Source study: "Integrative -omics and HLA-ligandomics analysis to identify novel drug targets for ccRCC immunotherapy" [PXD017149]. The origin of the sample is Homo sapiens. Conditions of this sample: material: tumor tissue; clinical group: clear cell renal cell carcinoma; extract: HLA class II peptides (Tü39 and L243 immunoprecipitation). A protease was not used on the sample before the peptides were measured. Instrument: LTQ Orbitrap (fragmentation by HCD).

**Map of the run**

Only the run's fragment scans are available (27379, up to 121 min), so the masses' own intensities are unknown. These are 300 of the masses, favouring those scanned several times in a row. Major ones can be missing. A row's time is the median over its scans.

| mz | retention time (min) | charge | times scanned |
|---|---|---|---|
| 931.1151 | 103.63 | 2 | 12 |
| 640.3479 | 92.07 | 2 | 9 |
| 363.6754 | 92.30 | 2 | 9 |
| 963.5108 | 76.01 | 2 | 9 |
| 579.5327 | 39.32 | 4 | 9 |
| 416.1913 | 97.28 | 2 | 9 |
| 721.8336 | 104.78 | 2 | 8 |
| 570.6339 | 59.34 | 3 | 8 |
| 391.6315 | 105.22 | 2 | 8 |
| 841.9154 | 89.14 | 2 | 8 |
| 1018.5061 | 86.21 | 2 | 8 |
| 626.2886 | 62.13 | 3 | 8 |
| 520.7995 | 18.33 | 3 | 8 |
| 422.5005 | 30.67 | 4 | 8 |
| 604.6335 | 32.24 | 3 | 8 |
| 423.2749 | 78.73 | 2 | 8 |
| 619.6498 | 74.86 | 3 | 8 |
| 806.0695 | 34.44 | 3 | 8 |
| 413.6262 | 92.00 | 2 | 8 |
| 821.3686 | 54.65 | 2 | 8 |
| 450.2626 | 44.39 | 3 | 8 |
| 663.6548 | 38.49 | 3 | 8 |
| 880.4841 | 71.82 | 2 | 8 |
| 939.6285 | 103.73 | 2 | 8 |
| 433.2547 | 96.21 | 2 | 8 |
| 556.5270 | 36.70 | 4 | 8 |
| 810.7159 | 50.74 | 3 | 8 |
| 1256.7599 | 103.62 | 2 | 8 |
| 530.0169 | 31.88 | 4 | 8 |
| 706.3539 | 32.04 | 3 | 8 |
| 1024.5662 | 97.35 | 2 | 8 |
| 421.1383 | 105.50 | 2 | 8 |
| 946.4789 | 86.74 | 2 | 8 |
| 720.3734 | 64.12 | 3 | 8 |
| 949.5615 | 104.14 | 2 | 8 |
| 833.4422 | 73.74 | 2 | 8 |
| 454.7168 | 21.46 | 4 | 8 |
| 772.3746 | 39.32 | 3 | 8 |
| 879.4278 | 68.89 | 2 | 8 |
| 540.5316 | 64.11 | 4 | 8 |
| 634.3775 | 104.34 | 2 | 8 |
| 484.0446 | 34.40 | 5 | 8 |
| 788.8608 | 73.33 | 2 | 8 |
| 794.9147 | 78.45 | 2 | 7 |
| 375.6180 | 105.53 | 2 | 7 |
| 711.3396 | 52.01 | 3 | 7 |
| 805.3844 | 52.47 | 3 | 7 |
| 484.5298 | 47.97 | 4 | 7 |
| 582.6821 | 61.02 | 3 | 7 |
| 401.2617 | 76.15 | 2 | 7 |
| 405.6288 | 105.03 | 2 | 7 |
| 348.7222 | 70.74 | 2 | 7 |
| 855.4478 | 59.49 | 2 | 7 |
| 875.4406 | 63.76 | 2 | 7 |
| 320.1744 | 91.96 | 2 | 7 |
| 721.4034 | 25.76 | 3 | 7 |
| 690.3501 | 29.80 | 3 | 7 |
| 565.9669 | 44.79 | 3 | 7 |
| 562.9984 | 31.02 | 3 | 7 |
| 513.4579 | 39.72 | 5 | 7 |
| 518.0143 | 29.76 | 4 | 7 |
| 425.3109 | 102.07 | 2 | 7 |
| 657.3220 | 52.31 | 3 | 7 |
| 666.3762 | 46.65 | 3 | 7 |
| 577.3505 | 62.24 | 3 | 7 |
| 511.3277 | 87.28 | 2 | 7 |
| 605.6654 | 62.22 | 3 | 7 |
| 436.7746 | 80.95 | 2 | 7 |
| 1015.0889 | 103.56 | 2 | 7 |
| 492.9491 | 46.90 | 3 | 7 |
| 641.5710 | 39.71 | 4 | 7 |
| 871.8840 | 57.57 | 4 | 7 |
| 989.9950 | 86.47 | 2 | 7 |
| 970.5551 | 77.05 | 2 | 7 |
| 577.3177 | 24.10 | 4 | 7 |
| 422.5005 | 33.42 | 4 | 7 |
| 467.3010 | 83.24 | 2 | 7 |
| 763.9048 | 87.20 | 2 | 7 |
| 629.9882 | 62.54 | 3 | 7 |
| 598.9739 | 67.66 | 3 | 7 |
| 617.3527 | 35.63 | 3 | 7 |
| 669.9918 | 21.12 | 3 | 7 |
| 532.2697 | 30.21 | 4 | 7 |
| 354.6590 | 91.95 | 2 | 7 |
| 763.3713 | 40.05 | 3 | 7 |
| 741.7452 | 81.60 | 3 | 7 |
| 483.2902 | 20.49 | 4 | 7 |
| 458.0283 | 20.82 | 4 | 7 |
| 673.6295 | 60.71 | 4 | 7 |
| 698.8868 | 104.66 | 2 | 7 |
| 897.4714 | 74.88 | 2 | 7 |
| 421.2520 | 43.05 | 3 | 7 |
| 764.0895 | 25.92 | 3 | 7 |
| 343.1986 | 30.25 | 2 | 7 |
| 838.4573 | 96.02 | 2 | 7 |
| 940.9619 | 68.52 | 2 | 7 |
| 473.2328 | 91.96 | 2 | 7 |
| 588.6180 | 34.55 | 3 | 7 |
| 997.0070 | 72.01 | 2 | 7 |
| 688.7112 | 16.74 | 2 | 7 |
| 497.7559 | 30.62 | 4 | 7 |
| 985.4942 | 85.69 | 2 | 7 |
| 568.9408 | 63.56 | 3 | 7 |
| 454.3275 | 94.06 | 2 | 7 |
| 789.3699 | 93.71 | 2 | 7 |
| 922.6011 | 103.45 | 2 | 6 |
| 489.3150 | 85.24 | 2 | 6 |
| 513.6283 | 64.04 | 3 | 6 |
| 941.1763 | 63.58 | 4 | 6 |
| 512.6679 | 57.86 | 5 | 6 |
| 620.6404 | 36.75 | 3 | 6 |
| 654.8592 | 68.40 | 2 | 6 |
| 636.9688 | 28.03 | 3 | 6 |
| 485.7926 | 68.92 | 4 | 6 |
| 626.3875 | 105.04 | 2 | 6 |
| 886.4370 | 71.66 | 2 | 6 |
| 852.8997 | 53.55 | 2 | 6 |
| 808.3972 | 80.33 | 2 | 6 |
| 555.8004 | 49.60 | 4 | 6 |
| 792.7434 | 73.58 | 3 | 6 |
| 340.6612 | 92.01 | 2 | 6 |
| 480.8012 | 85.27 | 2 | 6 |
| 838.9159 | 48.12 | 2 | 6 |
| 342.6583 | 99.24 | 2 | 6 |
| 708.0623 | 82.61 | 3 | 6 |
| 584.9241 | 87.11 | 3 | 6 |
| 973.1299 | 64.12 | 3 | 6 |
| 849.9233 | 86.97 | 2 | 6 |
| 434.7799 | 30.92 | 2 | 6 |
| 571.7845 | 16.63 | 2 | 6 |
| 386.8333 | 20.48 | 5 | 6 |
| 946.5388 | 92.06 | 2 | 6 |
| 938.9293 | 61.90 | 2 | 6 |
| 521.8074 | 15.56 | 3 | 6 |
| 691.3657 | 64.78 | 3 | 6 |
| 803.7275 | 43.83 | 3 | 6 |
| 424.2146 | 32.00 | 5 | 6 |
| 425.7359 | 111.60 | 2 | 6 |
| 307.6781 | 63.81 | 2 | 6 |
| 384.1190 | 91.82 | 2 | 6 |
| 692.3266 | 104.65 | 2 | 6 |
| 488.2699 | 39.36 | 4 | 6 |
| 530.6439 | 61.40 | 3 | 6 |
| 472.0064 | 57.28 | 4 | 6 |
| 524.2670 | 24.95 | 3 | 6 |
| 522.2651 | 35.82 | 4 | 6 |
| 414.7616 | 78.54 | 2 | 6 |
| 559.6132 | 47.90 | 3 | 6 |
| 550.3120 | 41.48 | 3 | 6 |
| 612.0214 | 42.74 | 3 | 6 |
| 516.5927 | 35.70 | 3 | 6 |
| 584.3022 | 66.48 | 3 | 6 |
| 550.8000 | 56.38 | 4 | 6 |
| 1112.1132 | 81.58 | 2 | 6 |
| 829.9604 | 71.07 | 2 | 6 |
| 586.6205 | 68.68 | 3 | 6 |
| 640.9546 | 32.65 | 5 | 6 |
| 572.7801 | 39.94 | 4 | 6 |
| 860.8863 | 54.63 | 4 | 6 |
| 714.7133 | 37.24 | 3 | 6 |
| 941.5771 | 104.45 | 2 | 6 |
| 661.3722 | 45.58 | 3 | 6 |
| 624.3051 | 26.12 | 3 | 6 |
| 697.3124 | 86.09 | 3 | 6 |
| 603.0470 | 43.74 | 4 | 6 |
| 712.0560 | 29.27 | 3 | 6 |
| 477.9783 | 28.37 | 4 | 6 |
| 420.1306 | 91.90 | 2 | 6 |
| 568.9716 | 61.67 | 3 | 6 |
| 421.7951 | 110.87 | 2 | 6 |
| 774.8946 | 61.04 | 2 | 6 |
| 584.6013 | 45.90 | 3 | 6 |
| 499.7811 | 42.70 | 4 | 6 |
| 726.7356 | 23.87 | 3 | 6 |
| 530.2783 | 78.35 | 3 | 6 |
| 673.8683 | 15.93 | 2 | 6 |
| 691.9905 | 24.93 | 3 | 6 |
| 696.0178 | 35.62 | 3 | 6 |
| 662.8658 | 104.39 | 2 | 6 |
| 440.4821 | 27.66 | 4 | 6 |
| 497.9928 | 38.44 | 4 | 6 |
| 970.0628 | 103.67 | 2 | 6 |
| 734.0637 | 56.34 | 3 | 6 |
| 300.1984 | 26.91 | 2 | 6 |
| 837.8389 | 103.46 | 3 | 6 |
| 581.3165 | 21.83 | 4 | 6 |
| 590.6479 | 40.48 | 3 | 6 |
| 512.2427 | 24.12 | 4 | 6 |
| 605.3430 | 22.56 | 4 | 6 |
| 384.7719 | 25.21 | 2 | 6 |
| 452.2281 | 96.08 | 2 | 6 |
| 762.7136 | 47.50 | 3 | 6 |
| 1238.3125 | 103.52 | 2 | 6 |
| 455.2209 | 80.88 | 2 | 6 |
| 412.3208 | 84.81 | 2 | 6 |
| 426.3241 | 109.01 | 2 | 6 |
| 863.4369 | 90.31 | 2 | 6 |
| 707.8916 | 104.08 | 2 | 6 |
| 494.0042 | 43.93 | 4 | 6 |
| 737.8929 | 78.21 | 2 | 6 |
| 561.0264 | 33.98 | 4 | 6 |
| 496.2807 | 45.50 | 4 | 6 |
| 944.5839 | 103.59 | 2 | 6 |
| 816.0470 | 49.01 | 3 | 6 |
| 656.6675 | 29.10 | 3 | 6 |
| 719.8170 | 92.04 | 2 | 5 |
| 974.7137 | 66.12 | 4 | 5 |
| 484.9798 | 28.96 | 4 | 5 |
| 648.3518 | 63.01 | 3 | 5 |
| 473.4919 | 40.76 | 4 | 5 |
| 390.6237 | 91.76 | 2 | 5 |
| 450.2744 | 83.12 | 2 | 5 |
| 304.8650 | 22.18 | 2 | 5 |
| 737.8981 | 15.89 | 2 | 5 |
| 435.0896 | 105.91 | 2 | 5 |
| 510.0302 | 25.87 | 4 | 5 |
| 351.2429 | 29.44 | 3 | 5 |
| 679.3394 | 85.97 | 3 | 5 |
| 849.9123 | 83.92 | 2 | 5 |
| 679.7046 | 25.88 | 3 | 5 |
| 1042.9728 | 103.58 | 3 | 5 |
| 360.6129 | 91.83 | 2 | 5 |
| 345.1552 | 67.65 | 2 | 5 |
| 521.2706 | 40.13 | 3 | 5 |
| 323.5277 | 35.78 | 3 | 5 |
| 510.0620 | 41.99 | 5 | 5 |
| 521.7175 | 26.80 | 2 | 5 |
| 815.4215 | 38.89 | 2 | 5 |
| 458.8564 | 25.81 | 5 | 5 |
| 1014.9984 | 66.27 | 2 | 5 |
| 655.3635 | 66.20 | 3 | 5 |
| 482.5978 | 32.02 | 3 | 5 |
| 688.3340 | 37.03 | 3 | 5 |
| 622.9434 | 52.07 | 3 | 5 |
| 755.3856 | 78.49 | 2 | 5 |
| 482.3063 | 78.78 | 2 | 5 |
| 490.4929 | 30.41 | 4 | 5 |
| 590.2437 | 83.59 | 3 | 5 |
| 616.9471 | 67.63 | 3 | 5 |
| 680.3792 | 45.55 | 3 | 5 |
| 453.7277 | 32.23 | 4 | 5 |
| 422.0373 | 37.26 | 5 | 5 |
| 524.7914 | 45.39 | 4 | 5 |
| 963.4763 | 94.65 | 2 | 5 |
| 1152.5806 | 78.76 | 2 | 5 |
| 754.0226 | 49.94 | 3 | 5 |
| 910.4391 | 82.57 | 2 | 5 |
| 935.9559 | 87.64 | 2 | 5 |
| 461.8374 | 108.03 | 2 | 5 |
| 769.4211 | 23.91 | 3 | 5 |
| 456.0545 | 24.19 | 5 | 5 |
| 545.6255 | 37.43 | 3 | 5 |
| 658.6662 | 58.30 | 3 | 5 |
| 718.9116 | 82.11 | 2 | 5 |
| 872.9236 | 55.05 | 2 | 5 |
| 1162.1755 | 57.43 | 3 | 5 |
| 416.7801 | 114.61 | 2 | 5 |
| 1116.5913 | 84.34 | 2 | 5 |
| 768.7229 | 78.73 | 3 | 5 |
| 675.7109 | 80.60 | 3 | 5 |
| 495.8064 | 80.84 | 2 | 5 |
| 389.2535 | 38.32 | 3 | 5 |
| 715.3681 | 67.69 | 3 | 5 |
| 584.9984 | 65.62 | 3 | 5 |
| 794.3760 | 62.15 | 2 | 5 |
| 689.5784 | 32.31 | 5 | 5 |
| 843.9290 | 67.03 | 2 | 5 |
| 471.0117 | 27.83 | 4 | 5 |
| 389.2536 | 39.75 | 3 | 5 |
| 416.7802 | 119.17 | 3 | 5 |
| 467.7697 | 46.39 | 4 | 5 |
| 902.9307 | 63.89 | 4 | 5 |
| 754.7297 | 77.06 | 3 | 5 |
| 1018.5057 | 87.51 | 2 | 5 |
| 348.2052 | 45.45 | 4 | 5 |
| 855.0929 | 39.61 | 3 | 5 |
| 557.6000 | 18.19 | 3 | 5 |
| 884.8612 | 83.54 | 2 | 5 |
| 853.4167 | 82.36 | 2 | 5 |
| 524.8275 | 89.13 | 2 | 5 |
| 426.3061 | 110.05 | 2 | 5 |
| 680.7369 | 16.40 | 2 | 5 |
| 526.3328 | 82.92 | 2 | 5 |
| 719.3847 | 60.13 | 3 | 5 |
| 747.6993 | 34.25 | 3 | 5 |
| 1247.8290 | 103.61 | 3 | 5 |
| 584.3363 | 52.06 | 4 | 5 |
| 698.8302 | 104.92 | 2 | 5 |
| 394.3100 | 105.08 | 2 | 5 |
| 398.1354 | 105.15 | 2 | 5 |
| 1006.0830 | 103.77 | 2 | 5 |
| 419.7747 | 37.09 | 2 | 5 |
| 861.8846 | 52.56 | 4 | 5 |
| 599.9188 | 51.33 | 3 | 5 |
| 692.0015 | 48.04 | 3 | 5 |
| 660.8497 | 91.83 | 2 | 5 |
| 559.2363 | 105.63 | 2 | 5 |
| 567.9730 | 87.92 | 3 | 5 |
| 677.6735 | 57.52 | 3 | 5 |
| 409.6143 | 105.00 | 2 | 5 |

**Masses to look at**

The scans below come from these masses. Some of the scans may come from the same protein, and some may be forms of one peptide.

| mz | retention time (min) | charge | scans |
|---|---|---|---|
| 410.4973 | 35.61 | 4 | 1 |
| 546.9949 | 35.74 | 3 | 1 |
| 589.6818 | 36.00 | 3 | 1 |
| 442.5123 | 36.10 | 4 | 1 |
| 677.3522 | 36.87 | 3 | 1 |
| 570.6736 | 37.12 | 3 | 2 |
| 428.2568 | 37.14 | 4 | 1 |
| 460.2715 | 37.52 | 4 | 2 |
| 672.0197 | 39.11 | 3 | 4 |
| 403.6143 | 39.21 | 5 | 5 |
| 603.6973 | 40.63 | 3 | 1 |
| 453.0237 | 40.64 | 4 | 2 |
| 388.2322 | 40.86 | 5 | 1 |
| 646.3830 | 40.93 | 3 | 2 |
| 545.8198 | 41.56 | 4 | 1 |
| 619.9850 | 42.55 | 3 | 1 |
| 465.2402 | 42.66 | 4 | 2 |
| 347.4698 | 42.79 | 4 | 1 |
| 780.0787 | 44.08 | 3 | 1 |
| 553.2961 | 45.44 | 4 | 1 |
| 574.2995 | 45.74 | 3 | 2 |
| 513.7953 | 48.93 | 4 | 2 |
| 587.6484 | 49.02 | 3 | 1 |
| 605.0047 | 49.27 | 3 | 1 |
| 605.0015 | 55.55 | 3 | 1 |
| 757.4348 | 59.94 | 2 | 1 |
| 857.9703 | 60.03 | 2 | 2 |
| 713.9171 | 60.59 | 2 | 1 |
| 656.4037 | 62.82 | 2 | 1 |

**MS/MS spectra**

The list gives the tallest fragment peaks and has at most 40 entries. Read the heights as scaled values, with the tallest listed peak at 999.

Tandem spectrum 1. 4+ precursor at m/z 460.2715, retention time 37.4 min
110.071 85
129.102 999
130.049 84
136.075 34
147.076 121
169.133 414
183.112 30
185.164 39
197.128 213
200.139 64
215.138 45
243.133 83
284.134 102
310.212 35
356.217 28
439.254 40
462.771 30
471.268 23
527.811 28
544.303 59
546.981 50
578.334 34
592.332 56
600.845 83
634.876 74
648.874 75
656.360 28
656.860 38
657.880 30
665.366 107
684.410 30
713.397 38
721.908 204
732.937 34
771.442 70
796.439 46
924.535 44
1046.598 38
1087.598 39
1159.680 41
Call: AKPVIELYKSRGVLHQ (0.99)
From: Adenylate kinase 4, mitochondrial (AK4, P27144)
Matched peaks: 147.076 [y1], 284.134 [y2], 796.439 [y7], 924.535 [y8], 462.771 [y8++], 1087.598 [y9], 544.303 [y9++], 600.845 [y10++], 665.366 [y11++], 721.908 [y12++], 771.442 [y13++], 546.981 [y14+++], 200.139 [b2], 130.049 [y1-NH3], 592.332 [y10-NH3++], 656.360 [y11-H2O++], 713.397 [y12-NH3++], 183.112 [b2-NH3], 634.876 [b11-NH3++], 310.212 [int PVI], 356.217 [int IEL], 439.254 [int PVIE], 110.071 [immonium H], 136.075 [immonium Y], 656.860 [y11-H2O++ 13C]

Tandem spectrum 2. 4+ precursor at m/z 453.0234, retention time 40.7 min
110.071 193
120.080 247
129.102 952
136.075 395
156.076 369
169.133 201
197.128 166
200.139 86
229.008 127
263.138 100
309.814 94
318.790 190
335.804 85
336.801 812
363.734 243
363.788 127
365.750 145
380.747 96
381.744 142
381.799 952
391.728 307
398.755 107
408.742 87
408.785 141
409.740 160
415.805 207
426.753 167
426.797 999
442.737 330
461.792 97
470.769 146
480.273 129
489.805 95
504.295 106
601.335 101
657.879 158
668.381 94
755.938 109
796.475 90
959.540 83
Call: VAKPVIELYKSRGVLH (0.90)
From: Adenylate kinase 4, mitochondrial (AK4, P27144)
Matched peaks: 156.076 [y1], 668.381 [y6], 796.475 [y7], 959.540 [y8], 480.273 [y8++], 601.335 [y10++], 657.879 [y11++], 755.938 [y13++], 504.295 [y13+++], 110.071 [immonium H], 136.075 [immonium Y]

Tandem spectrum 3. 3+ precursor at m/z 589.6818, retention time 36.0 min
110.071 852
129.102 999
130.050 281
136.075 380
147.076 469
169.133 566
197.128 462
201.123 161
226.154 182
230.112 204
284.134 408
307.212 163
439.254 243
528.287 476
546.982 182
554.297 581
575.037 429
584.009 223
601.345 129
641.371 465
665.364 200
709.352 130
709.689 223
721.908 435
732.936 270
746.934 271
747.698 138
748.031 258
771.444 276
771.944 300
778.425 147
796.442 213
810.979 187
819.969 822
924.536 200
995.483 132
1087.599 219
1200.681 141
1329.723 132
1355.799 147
Against scan 1, the neutral mass is about 71.03 Da lighter. The peaks in common include scan 1's y2, y7, y8, y9, y11++, y12++, y13++ and y14+++.
Call: KPVIELYKSRGVLHQ (0.99)
From: Adenylate kinase 4, mitochondrial (AK4, P27144)
Matched peaks: 147.076 [y1], 284.134 [y2], 796.442 [y7], 924.536 [y8], 1087.599 [y9], 1200.681 [y10], 1329.723 [y11], 665.364 [y11++], 721.908 [y12++], 771.444 [y13++], 819.969 [y14++], 546.982 [y14+++], 226.154 [b2], 810.979 [b14++], 130.050 [y1-NH3], 778.425 [y7-H2O], 307.212 [b3-H2O], 584.009 [prec-NH3+++], 169.133 [int PV-CO], 197.128 [int PV], 439.254 [int PVIE], 110.071 [immonium H], 136.075 [immonium Y], 771.944 [y13++ 13C]

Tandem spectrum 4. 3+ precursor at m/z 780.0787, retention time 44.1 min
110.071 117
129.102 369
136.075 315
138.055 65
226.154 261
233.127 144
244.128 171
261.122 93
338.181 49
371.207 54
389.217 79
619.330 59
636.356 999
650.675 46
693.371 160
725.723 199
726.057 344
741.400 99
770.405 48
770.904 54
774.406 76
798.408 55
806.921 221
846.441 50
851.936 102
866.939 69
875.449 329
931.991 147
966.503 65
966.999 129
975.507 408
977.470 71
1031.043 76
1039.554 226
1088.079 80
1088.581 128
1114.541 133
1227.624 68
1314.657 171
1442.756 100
Call: YPKSLHMYANRLLDHRVPQ (0.99)
From: Apolipoprotein B-100 (APOB, P04114)
Matched peaks: 244.128 [y2], 636.356 [y5], 741.400 [y12++], 806.921 [y13++], 875.449 [y14++], 931.991 [y15++], 975.507 [y16++], 650.675 [y16+++], 1039.554 [y17++], 693.371 [y17+++], 1088.079 [y18++], 725.723 [y18+++], 261.122 [b2], 389.217 [b3], 851.936 [b14++], 619.330 [y5-NH3], 798.408 [y13-NH3++], 866.939 [y14-NH3++], 966.503 [y16-H2O++], 966.999 [y16-NH3++], 1031.043 [y17-NH3++], 371.207 [b3-H2O], 233.127 [a2], 774.406 [prec-NH3+++], 226.154 [int PK], 338.181 [int SLH], 110.071 [immonium H], 136.075 [immonium Y], 726.057 [y18+++ 13C], 1088.581 [y18++ 13C]

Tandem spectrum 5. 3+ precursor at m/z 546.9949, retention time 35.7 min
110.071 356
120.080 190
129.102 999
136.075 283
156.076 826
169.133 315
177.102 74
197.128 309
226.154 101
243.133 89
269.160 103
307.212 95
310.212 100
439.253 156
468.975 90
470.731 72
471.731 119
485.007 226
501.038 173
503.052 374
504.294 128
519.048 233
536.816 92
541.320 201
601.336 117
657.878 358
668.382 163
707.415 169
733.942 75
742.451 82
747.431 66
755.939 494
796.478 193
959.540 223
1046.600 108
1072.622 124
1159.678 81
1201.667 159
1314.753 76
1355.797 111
Relative to scan 3, the neutral mass is about 128.06 Da lighter. Recurring here: that scan's b2. Shifted by that mass: that scan's y2 to 156.076 (y1 here), y7 to 668.382 (y6 here), y8 to 796.478 (y7 here), y9 to 959.540 (y8 here), y10 to 1072.622 (y9 here).
Call: KPVIELYKSRGVLH (0.99)
From: Adenylate kinase 4, mitochondrial (AK4, P27144)
Matched peaks: 156.076 [y1], 269.160 [y2], 668.382 [y6], 796.478 [y7], 959.540 [y8], 1072.622 [y9], 536.816 [y9++], 1201.667 [y10], 601.336 [y10++], 1314.753 [y11], 657.878 [y11++], 707.415 [y12++], 755.939 [y13++], 504.294 [y13+++], 226.154 [b2], 742.451 [b13++], 747.431 [y13-NH3++], 307.212 [b3-H2O], 733.942 [b13-NH3++], 541.320 [prec-NH3+++], 169.133 [int PV-CO], 197.128 [int PV], 243.133 [int IE], 310.212 [int PVI], 439.253 [int PVIE], 110.071 [immonium H], 136.075 [immonium Y]

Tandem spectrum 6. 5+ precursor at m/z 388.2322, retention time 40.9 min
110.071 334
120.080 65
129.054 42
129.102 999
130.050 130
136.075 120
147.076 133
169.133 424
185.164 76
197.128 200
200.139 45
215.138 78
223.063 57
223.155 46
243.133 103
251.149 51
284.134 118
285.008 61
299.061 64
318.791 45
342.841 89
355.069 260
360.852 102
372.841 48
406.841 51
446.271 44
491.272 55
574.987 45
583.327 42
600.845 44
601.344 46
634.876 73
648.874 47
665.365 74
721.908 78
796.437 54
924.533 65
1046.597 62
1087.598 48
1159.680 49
Relative to scan 1, this peptide measures about 99.07 Da heavier. The peaks in common include that scan's y1, y2, y7, y8, y9, y10++, y11++ and y12++.
Call: VAKPVIELYKSRGVLHQ (0.99)
From: Adenylate kinase 4, mitochondrial (AK4, P27144)
Matched peaks: 147.076 [y1], 284.134 [y2], 796.437 [y7], 924.533 [y8], 1087.598 [y9], 600.845 [y10++], 665.365 [y11++], 721.908 [y12++], 130.050 [y1-NH3], 110.071 [immonium H], 136.075 [immonium Y], 601.344 [y10++ 13C]

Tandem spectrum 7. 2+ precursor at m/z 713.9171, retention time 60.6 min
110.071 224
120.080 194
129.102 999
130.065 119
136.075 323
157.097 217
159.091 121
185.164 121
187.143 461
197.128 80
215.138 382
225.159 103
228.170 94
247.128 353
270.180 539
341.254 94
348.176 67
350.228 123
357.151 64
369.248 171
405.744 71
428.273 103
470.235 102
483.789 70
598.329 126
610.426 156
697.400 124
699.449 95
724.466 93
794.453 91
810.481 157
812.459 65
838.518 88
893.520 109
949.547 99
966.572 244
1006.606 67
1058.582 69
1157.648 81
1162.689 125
Call: GVIVKINNQLTLD (0.99)
From: Apolipoprotein B-100 (APOB, P04114)
Matched peaks: 247.128 [y2], 348.176 [y3], 1058.582 [y9], 1157.648 [y10], 157.097 [b2], 270.180 [b3], 369.248 [b4], 610.426 [b6], 724.466 [b7], 838.518 [b8], 966.572 [b9], 483.789 [b9++], 949.547 [b9-NH3], 1162.689 [b11-H2O], 129.102 [a2], 341.254 [a4], 187.143 [int LT-CO], 197.128 [int LT-H2O], 215.138 [int LT], 228.170 [int VK], 357.151 [int NNQ], 470.235 [int INNQ]

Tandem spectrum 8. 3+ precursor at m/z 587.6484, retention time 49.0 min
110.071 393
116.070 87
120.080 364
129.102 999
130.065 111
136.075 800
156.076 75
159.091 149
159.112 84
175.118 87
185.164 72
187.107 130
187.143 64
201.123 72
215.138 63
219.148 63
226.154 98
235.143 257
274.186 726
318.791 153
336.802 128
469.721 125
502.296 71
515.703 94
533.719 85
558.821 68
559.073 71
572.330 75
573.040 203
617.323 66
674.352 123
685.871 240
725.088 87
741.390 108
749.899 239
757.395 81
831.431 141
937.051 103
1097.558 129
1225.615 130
Call: VYQGAIRQIDDIDVR (0.99)
From: Apolipoprotein B-100 (APOB, P04114)
Matched peaks: 175.118 [y1], 274.186 [y2], 502.296 [y4], 617.323 [y5], 685.871 [y12++], 749.899 [y13++], 831.431 [y14++], 741.390 [y13-NH3++], 235.143 [a2], 136.075 [immonium Y]

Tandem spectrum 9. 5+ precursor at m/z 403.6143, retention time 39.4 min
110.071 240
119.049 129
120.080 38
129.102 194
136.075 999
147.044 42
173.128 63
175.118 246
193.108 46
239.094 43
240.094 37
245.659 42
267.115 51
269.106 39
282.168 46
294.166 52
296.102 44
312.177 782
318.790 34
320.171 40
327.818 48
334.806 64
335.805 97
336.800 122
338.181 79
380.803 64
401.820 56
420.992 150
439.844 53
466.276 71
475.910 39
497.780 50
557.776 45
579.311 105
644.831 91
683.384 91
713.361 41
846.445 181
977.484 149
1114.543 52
Against scan 4, this peptide measures about 324.18 Da lighter. Shifted by that mass, divided by the ion's charge: that scan's y5 to 312.177 (y2 here), y12++ to 579.311 (y9++ here), y13++ to 644.831 (y10++ here), y14++ to 713.361 (y11++ here).
Call: YPKSLHMYANRLLDHR (0.90)
From: Apolipoprotein B-100 (APOB, P04114)
Matched peaks: 175.118 [y1], 312.177 [y2], 497.780 [y8++], 579.311 [y9++], 644.831 [y10++], 713.361 [y11++], 475.910 [y11+++], 294.166 [y2-H2O], 269.106 [int HM], 320.171 [int SLH-H2O], 338.181 [int SLH], 466.276 [int KSLH], 110.071 [immonium H], 136.075 [immonium Y]

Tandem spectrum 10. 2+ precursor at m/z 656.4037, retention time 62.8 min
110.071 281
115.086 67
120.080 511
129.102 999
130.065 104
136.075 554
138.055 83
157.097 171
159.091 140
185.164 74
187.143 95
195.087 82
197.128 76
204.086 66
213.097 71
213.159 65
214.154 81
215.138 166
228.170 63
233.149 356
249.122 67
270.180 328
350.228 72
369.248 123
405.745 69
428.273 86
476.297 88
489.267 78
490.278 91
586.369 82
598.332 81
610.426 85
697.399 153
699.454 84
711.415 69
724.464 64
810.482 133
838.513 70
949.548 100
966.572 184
Against scan 7, the neutral mass is about 115.03 Da lighter. Shared peaks include that scan's b2, b3, b4, b6, b7, b8 and b9. Shifted by that mass: that scan's y3 to 233.149 (y2 here).
Call: GVIVKINNQLTL (0.99)
From: Apolipoprotein B-100 (APOB, P04114)
Matched peaks: 233.149 [y2], 157.097 [b2], 270.180 [b3], 369.248 [b4], 610.426 [b6], 724.464 [b7], 838.513 [b8], 966.572 [b9], 215.138 [y2-H2O], 949.548 [b9-NH3], 129.102 [a2], 185.164 [int VI-CO], 213.159 [int VI], 228.170 [int VK]

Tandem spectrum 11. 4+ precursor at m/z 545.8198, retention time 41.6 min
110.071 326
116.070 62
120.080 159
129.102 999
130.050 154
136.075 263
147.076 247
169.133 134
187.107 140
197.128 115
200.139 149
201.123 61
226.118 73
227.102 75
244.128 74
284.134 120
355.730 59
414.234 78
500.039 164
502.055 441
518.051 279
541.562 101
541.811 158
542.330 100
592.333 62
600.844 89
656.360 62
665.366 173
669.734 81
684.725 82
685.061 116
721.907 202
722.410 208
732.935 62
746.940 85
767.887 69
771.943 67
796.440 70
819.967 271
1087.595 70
Against scan 6, this peptide measures about 243.13 Da heavier. The peaks in common include that scan's y1, y2, y7, y9, y10++, y11++ and y12++.
Call: KDVAKPVIELYKSRGVLHQ (0.99)
From: Adenylate kinase 4, mitochondrial (AK4, P27144)
Matched peaks: 147.076 [y1], 284.134 [y2], 796.440 [y7], 1087.595 [y9], 600.844 [y10++], 665.366 [y11++], 721.907 [y12++], 819.967 [y14++], 684.725 [y18+++], 244.128 [b2], 414.234 [b4], 542.330 [b5], 130.050 [y1-NH3], 592.333 [y10-NH3++], 656.360 [y11-H2O++], 226.118 [b2-H2O], 227.102 [b2-NH3], 541.562 [prec-NH3++++], 169.133 [int PV-CO], 197.128 [int PV], 200.139 [int AK], 110.071 [immonium H], 136.075 [immonium Y], 541.811 [prec-NH3++++ 13C], 685.061 [y18+++ 13C], 722.410 [y12++ 13C]

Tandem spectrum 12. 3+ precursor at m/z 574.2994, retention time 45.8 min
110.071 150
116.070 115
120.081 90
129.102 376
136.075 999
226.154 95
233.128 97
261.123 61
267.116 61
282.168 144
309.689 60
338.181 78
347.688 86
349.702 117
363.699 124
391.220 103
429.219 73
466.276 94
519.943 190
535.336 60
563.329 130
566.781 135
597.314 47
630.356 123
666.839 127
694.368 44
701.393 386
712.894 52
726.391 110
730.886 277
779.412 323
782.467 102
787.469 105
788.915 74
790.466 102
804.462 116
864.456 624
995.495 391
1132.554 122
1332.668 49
Relative to scan 4, this peptide measures about 617.34 Da lighter. Shared peaks include that scan's b2. Moved by the same mass, divided by the ion's charge: that scan's y14++ to 566.781 (y9++ here), y16++ to 666.839 (y11++ here), y17++ to 730.886 (y12++ here), y18++ to 779.412 (y13++ here), y18+++ to 519.943 (y13+++ here).
Call: YPKSLHMYANRLLD (0.99)
From: Apolipoprotein B-100 (APOB, P04114)
Matched peaks: 630.356 [y5], 701.393 [y6], 864.456 [y7], 995.495 [y8], 1132.554 [y9], 566.781 [y9++], 1332.668 [y11], 666.839 [y11++], 730.886 [y12++], 779.412 [y13++], 519.943 [y13+++], 261.123 [b2], 726.391 [b6], 363.699 [b6++], 429.219 [b7++], 233.128 [a2], 226.154 [int PK], 338.181 [int SLH], 466.276 [int KSLH], 563.329 [int PKSLH], 694.368 [int PKSLHM], 110.071 [immonium H], 136.075 [immonium Y]

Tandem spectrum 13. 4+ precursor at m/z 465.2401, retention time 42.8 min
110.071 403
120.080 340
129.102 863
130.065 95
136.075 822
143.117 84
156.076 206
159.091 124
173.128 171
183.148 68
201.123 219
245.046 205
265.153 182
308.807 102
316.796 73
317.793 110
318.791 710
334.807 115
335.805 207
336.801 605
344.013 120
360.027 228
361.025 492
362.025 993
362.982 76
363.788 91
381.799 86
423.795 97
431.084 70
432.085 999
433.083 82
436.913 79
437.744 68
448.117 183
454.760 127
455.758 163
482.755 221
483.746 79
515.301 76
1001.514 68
Call: YPKSLHMYANRLLDH (0.60)
From: Apolipoprotein B-100 (APOB, P04114), if the peptide is right
Matched peaks: 156.076 [y1], 1001.514 [y8], 110.071 [immonium H], 136.075 [immonium Y]

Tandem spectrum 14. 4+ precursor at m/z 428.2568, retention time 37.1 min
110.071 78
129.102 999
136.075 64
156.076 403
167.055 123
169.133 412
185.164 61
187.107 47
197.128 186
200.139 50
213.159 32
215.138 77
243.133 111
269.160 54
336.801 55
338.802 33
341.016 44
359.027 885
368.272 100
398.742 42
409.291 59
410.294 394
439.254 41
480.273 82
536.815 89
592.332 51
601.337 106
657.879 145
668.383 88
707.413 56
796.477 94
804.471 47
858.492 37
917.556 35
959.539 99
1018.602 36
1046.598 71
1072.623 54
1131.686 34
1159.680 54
Against scan 5, this peptide measures about 71.04 Da heavier. Shared peaks include scan 5's y6, y7, y8, y9, y9++, y10++, y11++ and y12++.
Call: AKPVIELYKSRGVLH (0.99)
From: Adenylate kinase 4, mitochondrial (AK4, P27144)
Matched peaks: 156.076 [y1], 269.160 [y2], 668.383 [y6], 796.477 [y7], 398.742 [y7++], 959.539 [y8], 480.273 [y8++], 1072.623 [y9], 536.815 [y9++], 601.337 [y10++], 657.879 [y11++], 707.413 [y12++], 200.139 [b2], 592.332 [y10-H2O++], 439.254 [int PVIE], 110.071 [immonium H], 136.075 [immonium Y]

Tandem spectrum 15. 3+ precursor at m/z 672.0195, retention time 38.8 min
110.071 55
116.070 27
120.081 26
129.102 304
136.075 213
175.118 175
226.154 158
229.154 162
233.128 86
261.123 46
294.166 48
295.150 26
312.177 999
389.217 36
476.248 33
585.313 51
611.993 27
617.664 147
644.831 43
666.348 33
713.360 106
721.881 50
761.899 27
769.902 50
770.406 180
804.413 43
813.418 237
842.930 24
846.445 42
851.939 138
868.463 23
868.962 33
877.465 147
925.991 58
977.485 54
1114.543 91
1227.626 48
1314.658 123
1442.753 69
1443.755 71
Same neutral mass as scan 9, in a different charge state. The peaks in common include scan 9's y1, y2, y10++ and y11++.
Call: YPKSLHMYANRLLDHR (0.99)
From: Apolipoprotein B-100 (APOB, P04114)
Matched peaks: 175.118 [y1], 312.177 [y2], 644.831 [y10++], 713.360 [y11++], 769.902 [y12++], 813.418 [y13++], 877.465 [y14++], 585.313 [y14+++], 925.991 [y15++], 617.664 [y15+++], 261.123 [b2], 389.217 [b3], 476.248 [b4], 851.939 [b14++], 294.166 [y2-H2O], 295.150 [y2-NH3], 804.413 [y13-H2O++], 868.463 [y14-H2O++], 842.930 [b14-H2O++], 233.128 [a2], 666.348 [prec-NH3+++], 226.154 [int PK], 110.071 [immonium H], 136.075 [immonium Y], 868.962 [y14-H2O++ 13C]

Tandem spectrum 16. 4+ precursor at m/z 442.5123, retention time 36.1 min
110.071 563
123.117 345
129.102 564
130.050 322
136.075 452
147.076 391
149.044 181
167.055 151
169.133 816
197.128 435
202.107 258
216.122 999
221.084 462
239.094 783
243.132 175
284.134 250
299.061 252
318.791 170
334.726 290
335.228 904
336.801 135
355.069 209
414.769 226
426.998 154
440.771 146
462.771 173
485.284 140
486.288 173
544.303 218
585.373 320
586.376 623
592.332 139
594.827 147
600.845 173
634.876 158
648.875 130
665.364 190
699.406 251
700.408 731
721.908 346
The same neutral mass as scan 3, in a different charge state and at about the same time. The peaks in common include that scan's y1, y2, y11++ and y12++.
Call: KPVIELYKSRGVLHQ (0.99)
From: Adenylate kinase 4, mitochondrial (AK4, P27144)
Matched peaks: 147.076 [y1], 284.134 [y2], 462.771 [y8++], 544.303 [y9++], 600.845 [y10++], 665.364 [y11++], 721.908 [y12++], 130.050 [y1-NH3], 592.332 [y10-NH3++], 110.071 [immonium H], 136.075 [immonium Y]

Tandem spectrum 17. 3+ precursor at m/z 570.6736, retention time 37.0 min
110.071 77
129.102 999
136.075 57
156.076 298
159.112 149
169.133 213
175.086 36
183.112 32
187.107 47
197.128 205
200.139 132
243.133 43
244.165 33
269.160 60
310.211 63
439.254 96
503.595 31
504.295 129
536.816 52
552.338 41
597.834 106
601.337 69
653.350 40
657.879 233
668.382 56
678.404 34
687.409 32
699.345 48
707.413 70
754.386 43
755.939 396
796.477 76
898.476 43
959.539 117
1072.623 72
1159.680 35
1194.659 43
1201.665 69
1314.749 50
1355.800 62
The same neutral mass as scan 14, in a different charge state and at about the same time. Recurring here: that scan's y6, y7, y8, y9, y9++, y10++, y11++ and y12++.
Call: AKPVIELYKSRGVLH (0.99)
From: Adenylate kinase 4, mitochondrial (AK4, P27144)
Matched peaks: 156.076 [y1], 269.160 [y2], 668.382 [y6], 796.477 [y7], 959.539 [y8], 1072.623 [y9], 536.816 [y9++], 1201.665 [y10], 601.337 [y10++], 1314.749 [y11], 657.879 [y11++], 707.413 [y12++], 755.939 [y13++], 504.295 [y13+++], 200.139 [b2], 183.112 [b2-NH3], 169.133 [int PV-CO], 197.128 [int PV], 243.133 [int IE], 310.211 [int PVI], 439.254 [int PVIE], 552.338 [int PVIEL], 110.071 [immonium H], 136.075 [immonium Y]

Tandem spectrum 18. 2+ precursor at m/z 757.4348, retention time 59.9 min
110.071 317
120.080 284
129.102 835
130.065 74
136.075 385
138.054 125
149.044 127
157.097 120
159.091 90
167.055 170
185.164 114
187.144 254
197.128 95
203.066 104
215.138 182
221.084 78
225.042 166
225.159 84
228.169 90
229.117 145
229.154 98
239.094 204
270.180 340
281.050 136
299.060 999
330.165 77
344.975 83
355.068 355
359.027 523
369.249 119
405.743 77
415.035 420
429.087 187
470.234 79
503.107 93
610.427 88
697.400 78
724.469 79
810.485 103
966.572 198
Against scan 7, the neutral mass is about 87.04 Da heavier. Shared peaks include that scan's b2, b3, b4, b6, b7 and b9.
Call: GVIVKINNQLTLDS (0.90)
From: Apolipoprotein B-100 (APOB, P04114)
Matched peaks: 157.097 [b2], 270.180 [b3], 369.249 [b4], 610.427 [b6], 724.469 [b7], 966.572 [b9], 203.066 [y2-H2O], 129.102 [a2], 330.165 [int TLD], 470.234 [int INNQ]

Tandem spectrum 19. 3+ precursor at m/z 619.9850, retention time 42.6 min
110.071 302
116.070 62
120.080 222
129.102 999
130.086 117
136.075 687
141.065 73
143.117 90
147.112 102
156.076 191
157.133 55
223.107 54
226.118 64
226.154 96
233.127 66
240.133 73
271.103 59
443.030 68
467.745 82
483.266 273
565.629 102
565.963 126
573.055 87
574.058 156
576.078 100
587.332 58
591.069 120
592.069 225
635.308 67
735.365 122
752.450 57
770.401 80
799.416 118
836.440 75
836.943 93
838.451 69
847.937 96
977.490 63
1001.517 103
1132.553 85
Against scan 12, the neutral mass is about 137.06 Da heavier. Moved by the same mass, divided by the ion's charge: that scan's y6 to 838.451 (y7 here), y7 to 1001.517 (y8 here), y8 to 1132.553 (y9 here), y9++ to 635.308 (y10++ here), y11++ to 735.365 (y12++ here).
Call: YPKSLHMYANRLLDH (0.99)
From: Apolipoprotein B-100 (APOB, P04114)
Matched peaks: 156.076 [y1], 271.103 [y2], 838.451 [y7], 1001.517 [y8], 1132.553 [y9], 635.308 [y10++], 735.365 [y12++], 799.416 [y13++], 847.937 [y14++], 565.629 [y14+++], 240.133 [y4-H2O++], 233.127 [a2], 110.071 [immonium H], 136.075 [immonium Y], 565.963 [y14+++ 13C]

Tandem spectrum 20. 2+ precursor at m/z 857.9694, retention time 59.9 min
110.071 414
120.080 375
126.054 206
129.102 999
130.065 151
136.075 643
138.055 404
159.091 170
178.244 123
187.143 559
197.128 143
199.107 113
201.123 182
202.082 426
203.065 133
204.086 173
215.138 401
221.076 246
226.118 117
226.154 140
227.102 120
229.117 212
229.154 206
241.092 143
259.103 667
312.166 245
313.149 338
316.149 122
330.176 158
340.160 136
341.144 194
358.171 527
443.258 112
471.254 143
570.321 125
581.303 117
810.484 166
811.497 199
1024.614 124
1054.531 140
Relative to scan 18, this peptide measures about 201.07 Da heavier. Moved by the same mass: that scan's b2 to 358.171 (b4 here), b3 to 471.254 (b5 here), b4 to 570.321 (b6 here), b6 to 811.497 (b8 here).
Call: SNGVIVKINNQLTLDS (0.90)
From: Apolipoprotein B-100 (APOB, P04114)
Matched peaks: 221.076 [y2], 202.082 [b2], 259.103 [b3], 358.171 [b4], 471.254 [b5], 570.321 [b6], 811.497 [b8], 203.065 [y2-H2O], 316.149 [y3-H2O], 241.092 [b3-H2O], 340.160 [b4-H2O], 341.144 [b4-NH3], 330.176 [a4], 443.258 [a5]

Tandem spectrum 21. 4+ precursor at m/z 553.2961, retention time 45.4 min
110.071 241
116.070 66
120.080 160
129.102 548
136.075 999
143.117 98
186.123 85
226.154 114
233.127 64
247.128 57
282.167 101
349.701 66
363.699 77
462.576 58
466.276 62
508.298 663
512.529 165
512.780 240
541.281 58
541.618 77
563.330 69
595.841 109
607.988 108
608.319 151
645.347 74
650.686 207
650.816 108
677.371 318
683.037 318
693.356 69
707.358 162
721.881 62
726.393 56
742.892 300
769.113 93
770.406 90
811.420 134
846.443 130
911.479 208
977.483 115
Against scan 4, this peptide measures about 128.06 Da lighter. Shifted by that mass, divided by the ion's charge: that scan's y2 to 116.070 (y1 here), y5 to 508.298 (y4 here), y12++ to 677.371 (y11++ here), y13++ to 742.892 (y12++ here), y14++ to 811.420 (y13++ here).
Call: YPKSLHMYANRLLDHRVP (0.99)
From: Apolipoprotein B-100 (APOB, P04114)
Matched peaks: 116.070 [y1], 186.123 [y3++], 508.298 [y4], 595.841 [y10++], 677.371 [y11++], 742.892 [y12++], 811.420 [y13++], 541.281 [y13+++], 911.479 [y15++], 607.988 [y15+++], 650.686 [y16+++], 683.037 [y17+++], 512.529 [y17++++], 726.393 [b6], 363.699 [b6++], 233.127 [a2], 226.154 [int PK], 466.276 [int KSLH], 563.330 [int PKSLH], 110.071 [immonium H], 136.075 [immonium Y], 512.780 [y17++++ 13C], 541.618 [y13+++ 13C], 608.319 [y15+++ 13C]

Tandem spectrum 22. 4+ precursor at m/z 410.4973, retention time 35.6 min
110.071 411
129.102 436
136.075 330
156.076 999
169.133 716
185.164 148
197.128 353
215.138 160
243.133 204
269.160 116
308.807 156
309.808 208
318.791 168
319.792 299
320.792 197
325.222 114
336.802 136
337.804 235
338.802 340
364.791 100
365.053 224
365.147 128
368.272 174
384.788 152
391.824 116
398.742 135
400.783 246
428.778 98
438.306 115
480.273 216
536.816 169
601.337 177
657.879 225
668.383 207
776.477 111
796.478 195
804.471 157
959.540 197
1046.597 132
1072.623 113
Same neutral mass as scan 5, at another charge and at about the same time. Recurring here: scan 5's y2, y6, y7, y8, y9, y9++, y10++ and y11++.
Call: KPVIELYKSRGVLH (0.99)
From: Adenylate kinase 4, mitochondrial (AK4, P27144)
Matched peaks: 156.076 [y1], 269.160 [y2], 668.383 [y6], 796.478 [y7], 398.742 [y7++], 959.540 [y8], 480.273 [y8++], 1072.623 [y9], 536.816 [y9++], 601.337 [y10++], 657.879 [y11++], 325.222 [b3], 438.306 [b4], 169.133 [int PV-CO], 197.128 [int PV], 215.138 [int IE-CO], 243.133 [int IE], 110.071 [immonium H], 136.075 [immonium Y]

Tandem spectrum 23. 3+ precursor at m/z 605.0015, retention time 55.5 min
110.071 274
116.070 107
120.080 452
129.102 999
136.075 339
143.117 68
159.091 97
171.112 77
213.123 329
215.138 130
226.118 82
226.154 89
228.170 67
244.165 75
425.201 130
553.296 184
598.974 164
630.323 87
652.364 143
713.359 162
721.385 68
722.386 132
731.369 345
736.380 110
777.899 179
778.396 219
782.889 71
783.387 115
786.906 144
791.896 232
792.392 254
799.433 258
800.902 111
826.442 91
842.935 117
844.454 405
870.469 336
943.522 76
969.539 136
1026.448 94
Call: KPQEFTIVAFVKYDK (0.99)
From: Apolipoprotein B-100 (APOB, P04114)
Matched peaks: 425.201 [y3], 553.296 [y4], 652.364 [y5], 799.433 [y6], 870.469 [y7], 969.539 [y8], 226.154 [b2], 630.323 [b5], 731.369 [b6], 844.454 [b7], 943.522 [b8], 129.102 [y1-H2O], 721.385 [y12-H2O++], 713.359 [b6-H2O], 826.442 [b7-H2O], 143.117 [int VA-CO], 171.112 [int VA], 215.138 [int TI], 226.118 [int PQ], 228.170 [int VK], 120.080 [immonium F], 136.075 [immonium Y]

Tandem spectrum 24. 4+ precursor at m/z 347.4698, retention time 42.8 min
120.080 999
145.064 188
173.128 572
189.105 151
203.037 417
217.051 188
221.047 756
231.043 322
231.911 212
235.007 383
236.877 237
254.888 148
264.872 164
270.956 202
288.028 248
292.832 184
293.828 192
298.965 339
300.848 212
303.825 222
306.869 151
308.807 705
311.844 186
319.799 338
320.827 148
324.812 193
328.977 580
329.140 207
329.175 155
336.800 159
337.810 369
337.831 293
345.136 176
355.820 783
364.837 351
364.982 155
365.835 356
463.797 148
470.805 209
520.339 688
Call: FSLVARKLSRPL (0.50)
From: Nicotinamide N-methyltransferase (NNMT, P40261), if the peptide is right
Matched peaks: 470.805 [y8++], 520.339 [y9++], 120.080 [immonium F]

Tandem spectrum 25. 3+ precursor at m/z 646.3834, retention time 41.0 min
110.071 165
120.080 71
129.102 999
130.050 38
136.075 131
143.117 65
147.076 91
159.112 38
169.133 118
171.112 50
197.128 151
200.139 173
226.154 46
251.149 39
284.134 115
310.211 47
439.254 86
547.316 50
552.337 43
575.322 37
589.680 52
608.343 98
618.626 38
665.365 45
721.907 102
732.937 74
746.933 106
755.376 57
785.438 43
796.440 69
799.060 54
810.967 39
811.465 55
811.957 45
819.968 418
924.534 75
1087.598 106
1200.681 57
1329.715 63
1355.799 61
The same neutral mass as scan 6, at another charge and at about the same time. The peaks in common include scan 6's y1, y2, y7, y8, y9, y11++ and y12++.
Call: VAKPVIELYKSRGVLHQ (0.99)
From: Adenylate kinase 4, mitochondrial (AK4, P27144)
Matched peaks: 147.076 [y1], 284.134 [y2], 796.440 [y7], 924.534 [y8], 1087.598 [y9], 1200.681 [y10], 1329.715 [y11], 665.365 [y11++], 721.907 [y12++], 819.968 [y14++], 589.680 [y15+++], 171.112 [b2], 130.050 [y1-NH3], 810.967 [y14-H2O++], 143.117 [a2], 310.211 [int PVI], 439.254 [int PVIE], 552.337 [int PVIEL], 110.071 [immonium H], 136.075 [immonium Y], 811.465 [y14-H2O++ 13C]

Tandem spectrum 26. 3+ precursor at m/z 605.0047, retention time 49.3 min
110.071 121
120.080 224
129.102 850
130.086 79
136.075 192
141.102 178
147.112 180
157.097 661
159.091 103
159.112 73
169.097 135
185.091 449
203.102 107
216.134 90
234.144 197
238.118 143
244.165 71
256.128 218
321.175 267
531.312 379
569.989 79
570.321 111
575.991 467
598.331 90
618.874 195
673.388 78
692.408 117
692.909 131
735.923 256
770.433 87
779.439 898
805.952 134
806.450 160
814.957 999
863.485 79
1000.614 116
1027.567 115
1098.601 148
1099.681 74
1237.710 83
Call: SPASSFHVLRSLPLSSK (0.99)
From: Integrin beta-5 (ITGB5, P18084)
Matched peaks: 147.112 [y1], 234.144 [y2], 321.175 [y3], 531.312 [y5], 1000.614 [y9], 1099.681 [y10], 618.874 [y11++], 692.408 [y12++], 735.923 [y13++], 779.439 [y14++], 814.957 [y15++], 863.485 [y16++], 575.991 [y16+++], 185.091 [b2], 256.128 [b3], 129.102 [y1-H2O], 130.086 [y1-NH3], 216.134 [y2-H2O], 770.433 [y14-H2O++], 805.952 [y15-H2O++], 806.450 [y15-NH3++], 238.118 [b3-H2O], 157.097 [a2], 141.102 [int PA-CO], 169.097 [int PA], 110.071 [immonium H], 120.080 [immonium F], 692.909 [y12++ 13C]

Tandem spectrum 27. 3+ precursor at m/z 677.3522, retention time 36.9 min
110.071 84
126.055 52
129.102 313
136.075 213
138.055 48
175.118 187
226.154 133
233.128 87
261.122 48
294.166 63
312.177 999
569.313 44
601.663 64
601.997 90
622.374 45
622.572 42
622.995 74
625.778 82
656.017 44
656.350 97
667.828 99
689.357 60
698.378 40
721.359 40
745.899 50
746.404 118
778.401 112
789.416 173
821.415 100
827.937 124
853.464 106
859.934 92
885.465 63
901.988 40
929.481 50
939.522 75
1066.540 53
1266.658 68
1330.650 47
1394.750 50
Compared with scan 15, this peptide measures about 16.00 Da heavier. The peaks in common include that scan's b2, y1 and y2. Shifted by that mass, divided by the ion's charge: scan 15's b14++ to 859.934, y11++ to 721.359, y13++ to 821.415, y14++ to 885.465, y15+++ to 622.995.
Call: YPKSLHM[Oxidation]YANRLLDHR (0.90)
From: Apolipoprotein B-100 (APOB, P04114)
Matched peaks: 175.118 [y1], 312.177 [y2], 721.359 [y11++], 821.415 [y13++], 885.465 [y14++], 622.995 [y15+++], 261.122 [b2], 859.934 [b14++], 294.166 [y2-H2O], 689.357 [y11-CH4SO++], 789.416 [y13-CH4SO++], 853.464 [y14-CH4SO++], 233.128 [a2], 656.017 [prec-CH4SO+++], 226.154 [int PK], 110.071 [immonium H], 136.075 [immonium Y], 656.350 [prec-CH4SO+++ 13C]

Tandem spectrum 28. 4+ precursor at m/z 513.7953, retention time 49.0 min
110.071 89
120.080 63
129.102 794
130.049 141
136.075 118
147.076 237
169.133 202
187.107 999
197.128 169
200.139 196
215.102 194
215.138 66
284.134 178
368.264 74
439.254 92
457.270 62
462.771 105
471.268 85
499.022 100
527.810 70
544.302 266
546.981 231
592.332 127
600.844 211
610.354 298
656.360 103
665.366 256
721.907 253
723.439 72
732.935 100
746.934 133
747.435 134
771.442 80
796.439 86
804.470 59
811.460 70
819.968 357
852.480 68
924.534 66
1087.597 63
Against scan 25, this peptide measures about 115.02 Da heavier. The peaks in common include that scan's y1, y2, y7, y8, y9, y11++, y12++ and y14++.
Call: DVAKPVIELYKSRGVLHQ (0.99)
From: Adenylate kinase 4, mitochondrial (AK4, P27144)
Matched peaks: 147.076 [y1], 284.134 [y2], 796.439 [y7], 924.534 [y8], 462.771 [y8++], 1087.597 [y9], 544.302 [y9++], 600.844 [y10++], 665.366 [y11++], 721.907 [y12++], 771.442 [y13++], 819.968 [y14++], 546.981 [y14+++], 215.102 [b2], 610.354 [b6], 723.439 [b7], 852.480 [b8], 130.049 [y1-NH3], 592.332 [y10-NH3++], 656.360 [y11-H2O++], 811.460 [y14-NH3++], 187.107 [a2], 169.133 [int PV-CO], 197.128 [int PV], 200.139 [int AK], 439.254 [int PVIE], 110.071 [immonium H], 136.075 [immonium Y]

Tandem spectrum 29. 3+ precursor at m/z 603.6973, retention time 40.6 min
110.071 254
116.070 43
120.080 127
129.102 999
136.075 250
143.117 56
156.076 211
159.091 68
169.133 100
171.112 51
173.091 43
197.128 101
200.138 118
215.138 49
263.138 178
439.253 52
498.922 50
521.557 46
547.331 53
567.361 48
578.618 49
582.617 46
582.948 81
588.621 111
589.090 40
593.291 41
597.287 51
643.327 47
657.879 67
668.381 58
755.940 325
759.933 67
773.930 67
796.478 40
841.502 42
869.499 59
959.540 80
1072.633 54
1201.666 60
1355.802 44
The same neutral mass as scan 2, in a different charge state and at about the same time. Shared peaks include scan 2's y1, y6, y7, y8, y11++ and y13++.
Call: VAKPVIELYKSRGVLH (0.99)
From: Adenylate kinase 4, mitochondrial (AK4, P27144)
Matched peaks: 156.076 [y1], 668.381 [y6], 796.478 [y7], 959.540 [y8], 1072.633 [y9], 1201.666 [y10], 657.879 [y11++], 755.940 [y13++], 171.112 [b2], 143.117 [a2], 439.253 [int PVIE], 110.071 [immonium H], 136.075 [immonium Y]

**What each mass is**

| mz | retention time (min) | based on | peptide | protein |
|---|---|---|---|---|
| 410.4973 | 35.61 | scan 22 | KPVIELYKSRGVLH | AK4 |
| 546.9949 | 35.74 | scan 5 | KPVIELYKSRGVLH | AK4 |
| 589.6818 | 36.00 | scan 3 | KPVIELYKSRGVLHQ | AK4 |
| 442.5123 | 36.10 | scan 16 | KPVIELYKSRGVLHQ | AK4 |
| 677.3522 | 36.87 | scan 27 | YPKSLHM[Oxidation]YANRLLDHR | APOB |
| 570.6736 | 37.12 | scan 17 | AKPVIELYKSRGVLH | AK4 |
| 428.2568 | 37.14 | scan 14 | AKPVIELYKSRGVLH | AK4 |
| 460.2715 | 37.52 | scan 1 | AKPVIELYKSRGVLHQ | AK4 |
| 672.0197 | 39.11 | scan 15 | YPKSLHMYANRLLDHR | APOB |
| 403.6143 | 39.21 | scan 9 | YPKSLHMYANRLLDHR | APOB |
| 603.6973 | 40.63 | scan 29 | VAKPVIELYKSRGVLH | AK4 |
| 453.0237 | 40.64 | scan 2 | VAKPVIELYKSRGVLH | AK4 |
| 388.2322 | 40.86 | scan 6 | VAKPVIELYKSRGVLHQ | AK4 |
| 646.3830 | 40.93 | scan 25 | VAKPVIELYKSRGVLHQ | AK4 |
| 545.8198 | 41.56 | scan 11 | KDVAKPVIELYKSRGVLHQ | AK4 |
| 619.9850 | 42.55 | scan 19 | YPKSLHMYANRLLDH | APOB |
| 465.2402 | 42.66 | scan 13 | YPKSLHMYANRLLDH (uncertain) | APOB, if the peptide is right |
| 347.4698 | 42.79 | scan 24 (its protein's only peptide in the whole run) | FSLVARKLSRPL (uncertain) | NNMT, if the peptide is right (rests on one peptide) |
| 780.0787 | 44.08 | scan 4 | YPKSLHMYANRLLDHRVPQ | APOB |
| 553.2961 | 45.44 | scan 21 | YPKSLHMYANRLLDHRVP | APOB |
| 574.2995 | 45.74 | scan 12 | YPKSLHMYANRLLD | APOB |
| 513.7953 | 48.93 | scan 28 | DVAKPVIELYKSRGVLHQ | AK4 |
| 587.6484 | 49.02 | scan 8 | VYQGAIRQIDDIDVR | APOB |
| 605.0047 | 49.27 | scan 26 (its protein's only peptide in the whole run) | SPASSFHVLRSLPLSSK | ITGB5 (rests on one peptide) |
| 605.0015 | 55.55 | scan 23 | KPQEFTIVAFVKYDK | APOB |
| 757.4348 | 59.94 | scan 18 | GVIVKINNQLTLDS | APOB |
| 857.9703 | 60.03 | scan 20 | SNGVIVKINNQLTLDS | APOB |
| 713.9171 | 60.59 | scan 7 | GVIVKINNQLTLD | APOB |
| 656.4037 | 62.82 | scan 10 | GVIVKINNQLTL | APOB |

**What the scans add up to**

- Scans 1, 2, 3, 5, 6, 11, 14, 16, 17, 22, 25, 28 and 29: 8 peptides of Adenylate kinase 4, mitochondrial (AK4, P27144). These scans cover residues 175-193 of its 223 residues.
- Scans 4, 7, 8, 9, 10, 12, 15, 18, 19, 20, 21, 23 and 27: 11 peptides of Apolipoprotein B-100 (APOB, P04114). These scans cover residues 1200-1218, 2048-2062, 2870-2885 and 4115-4129 of its 4563 residues. Scan 13 may belong here too.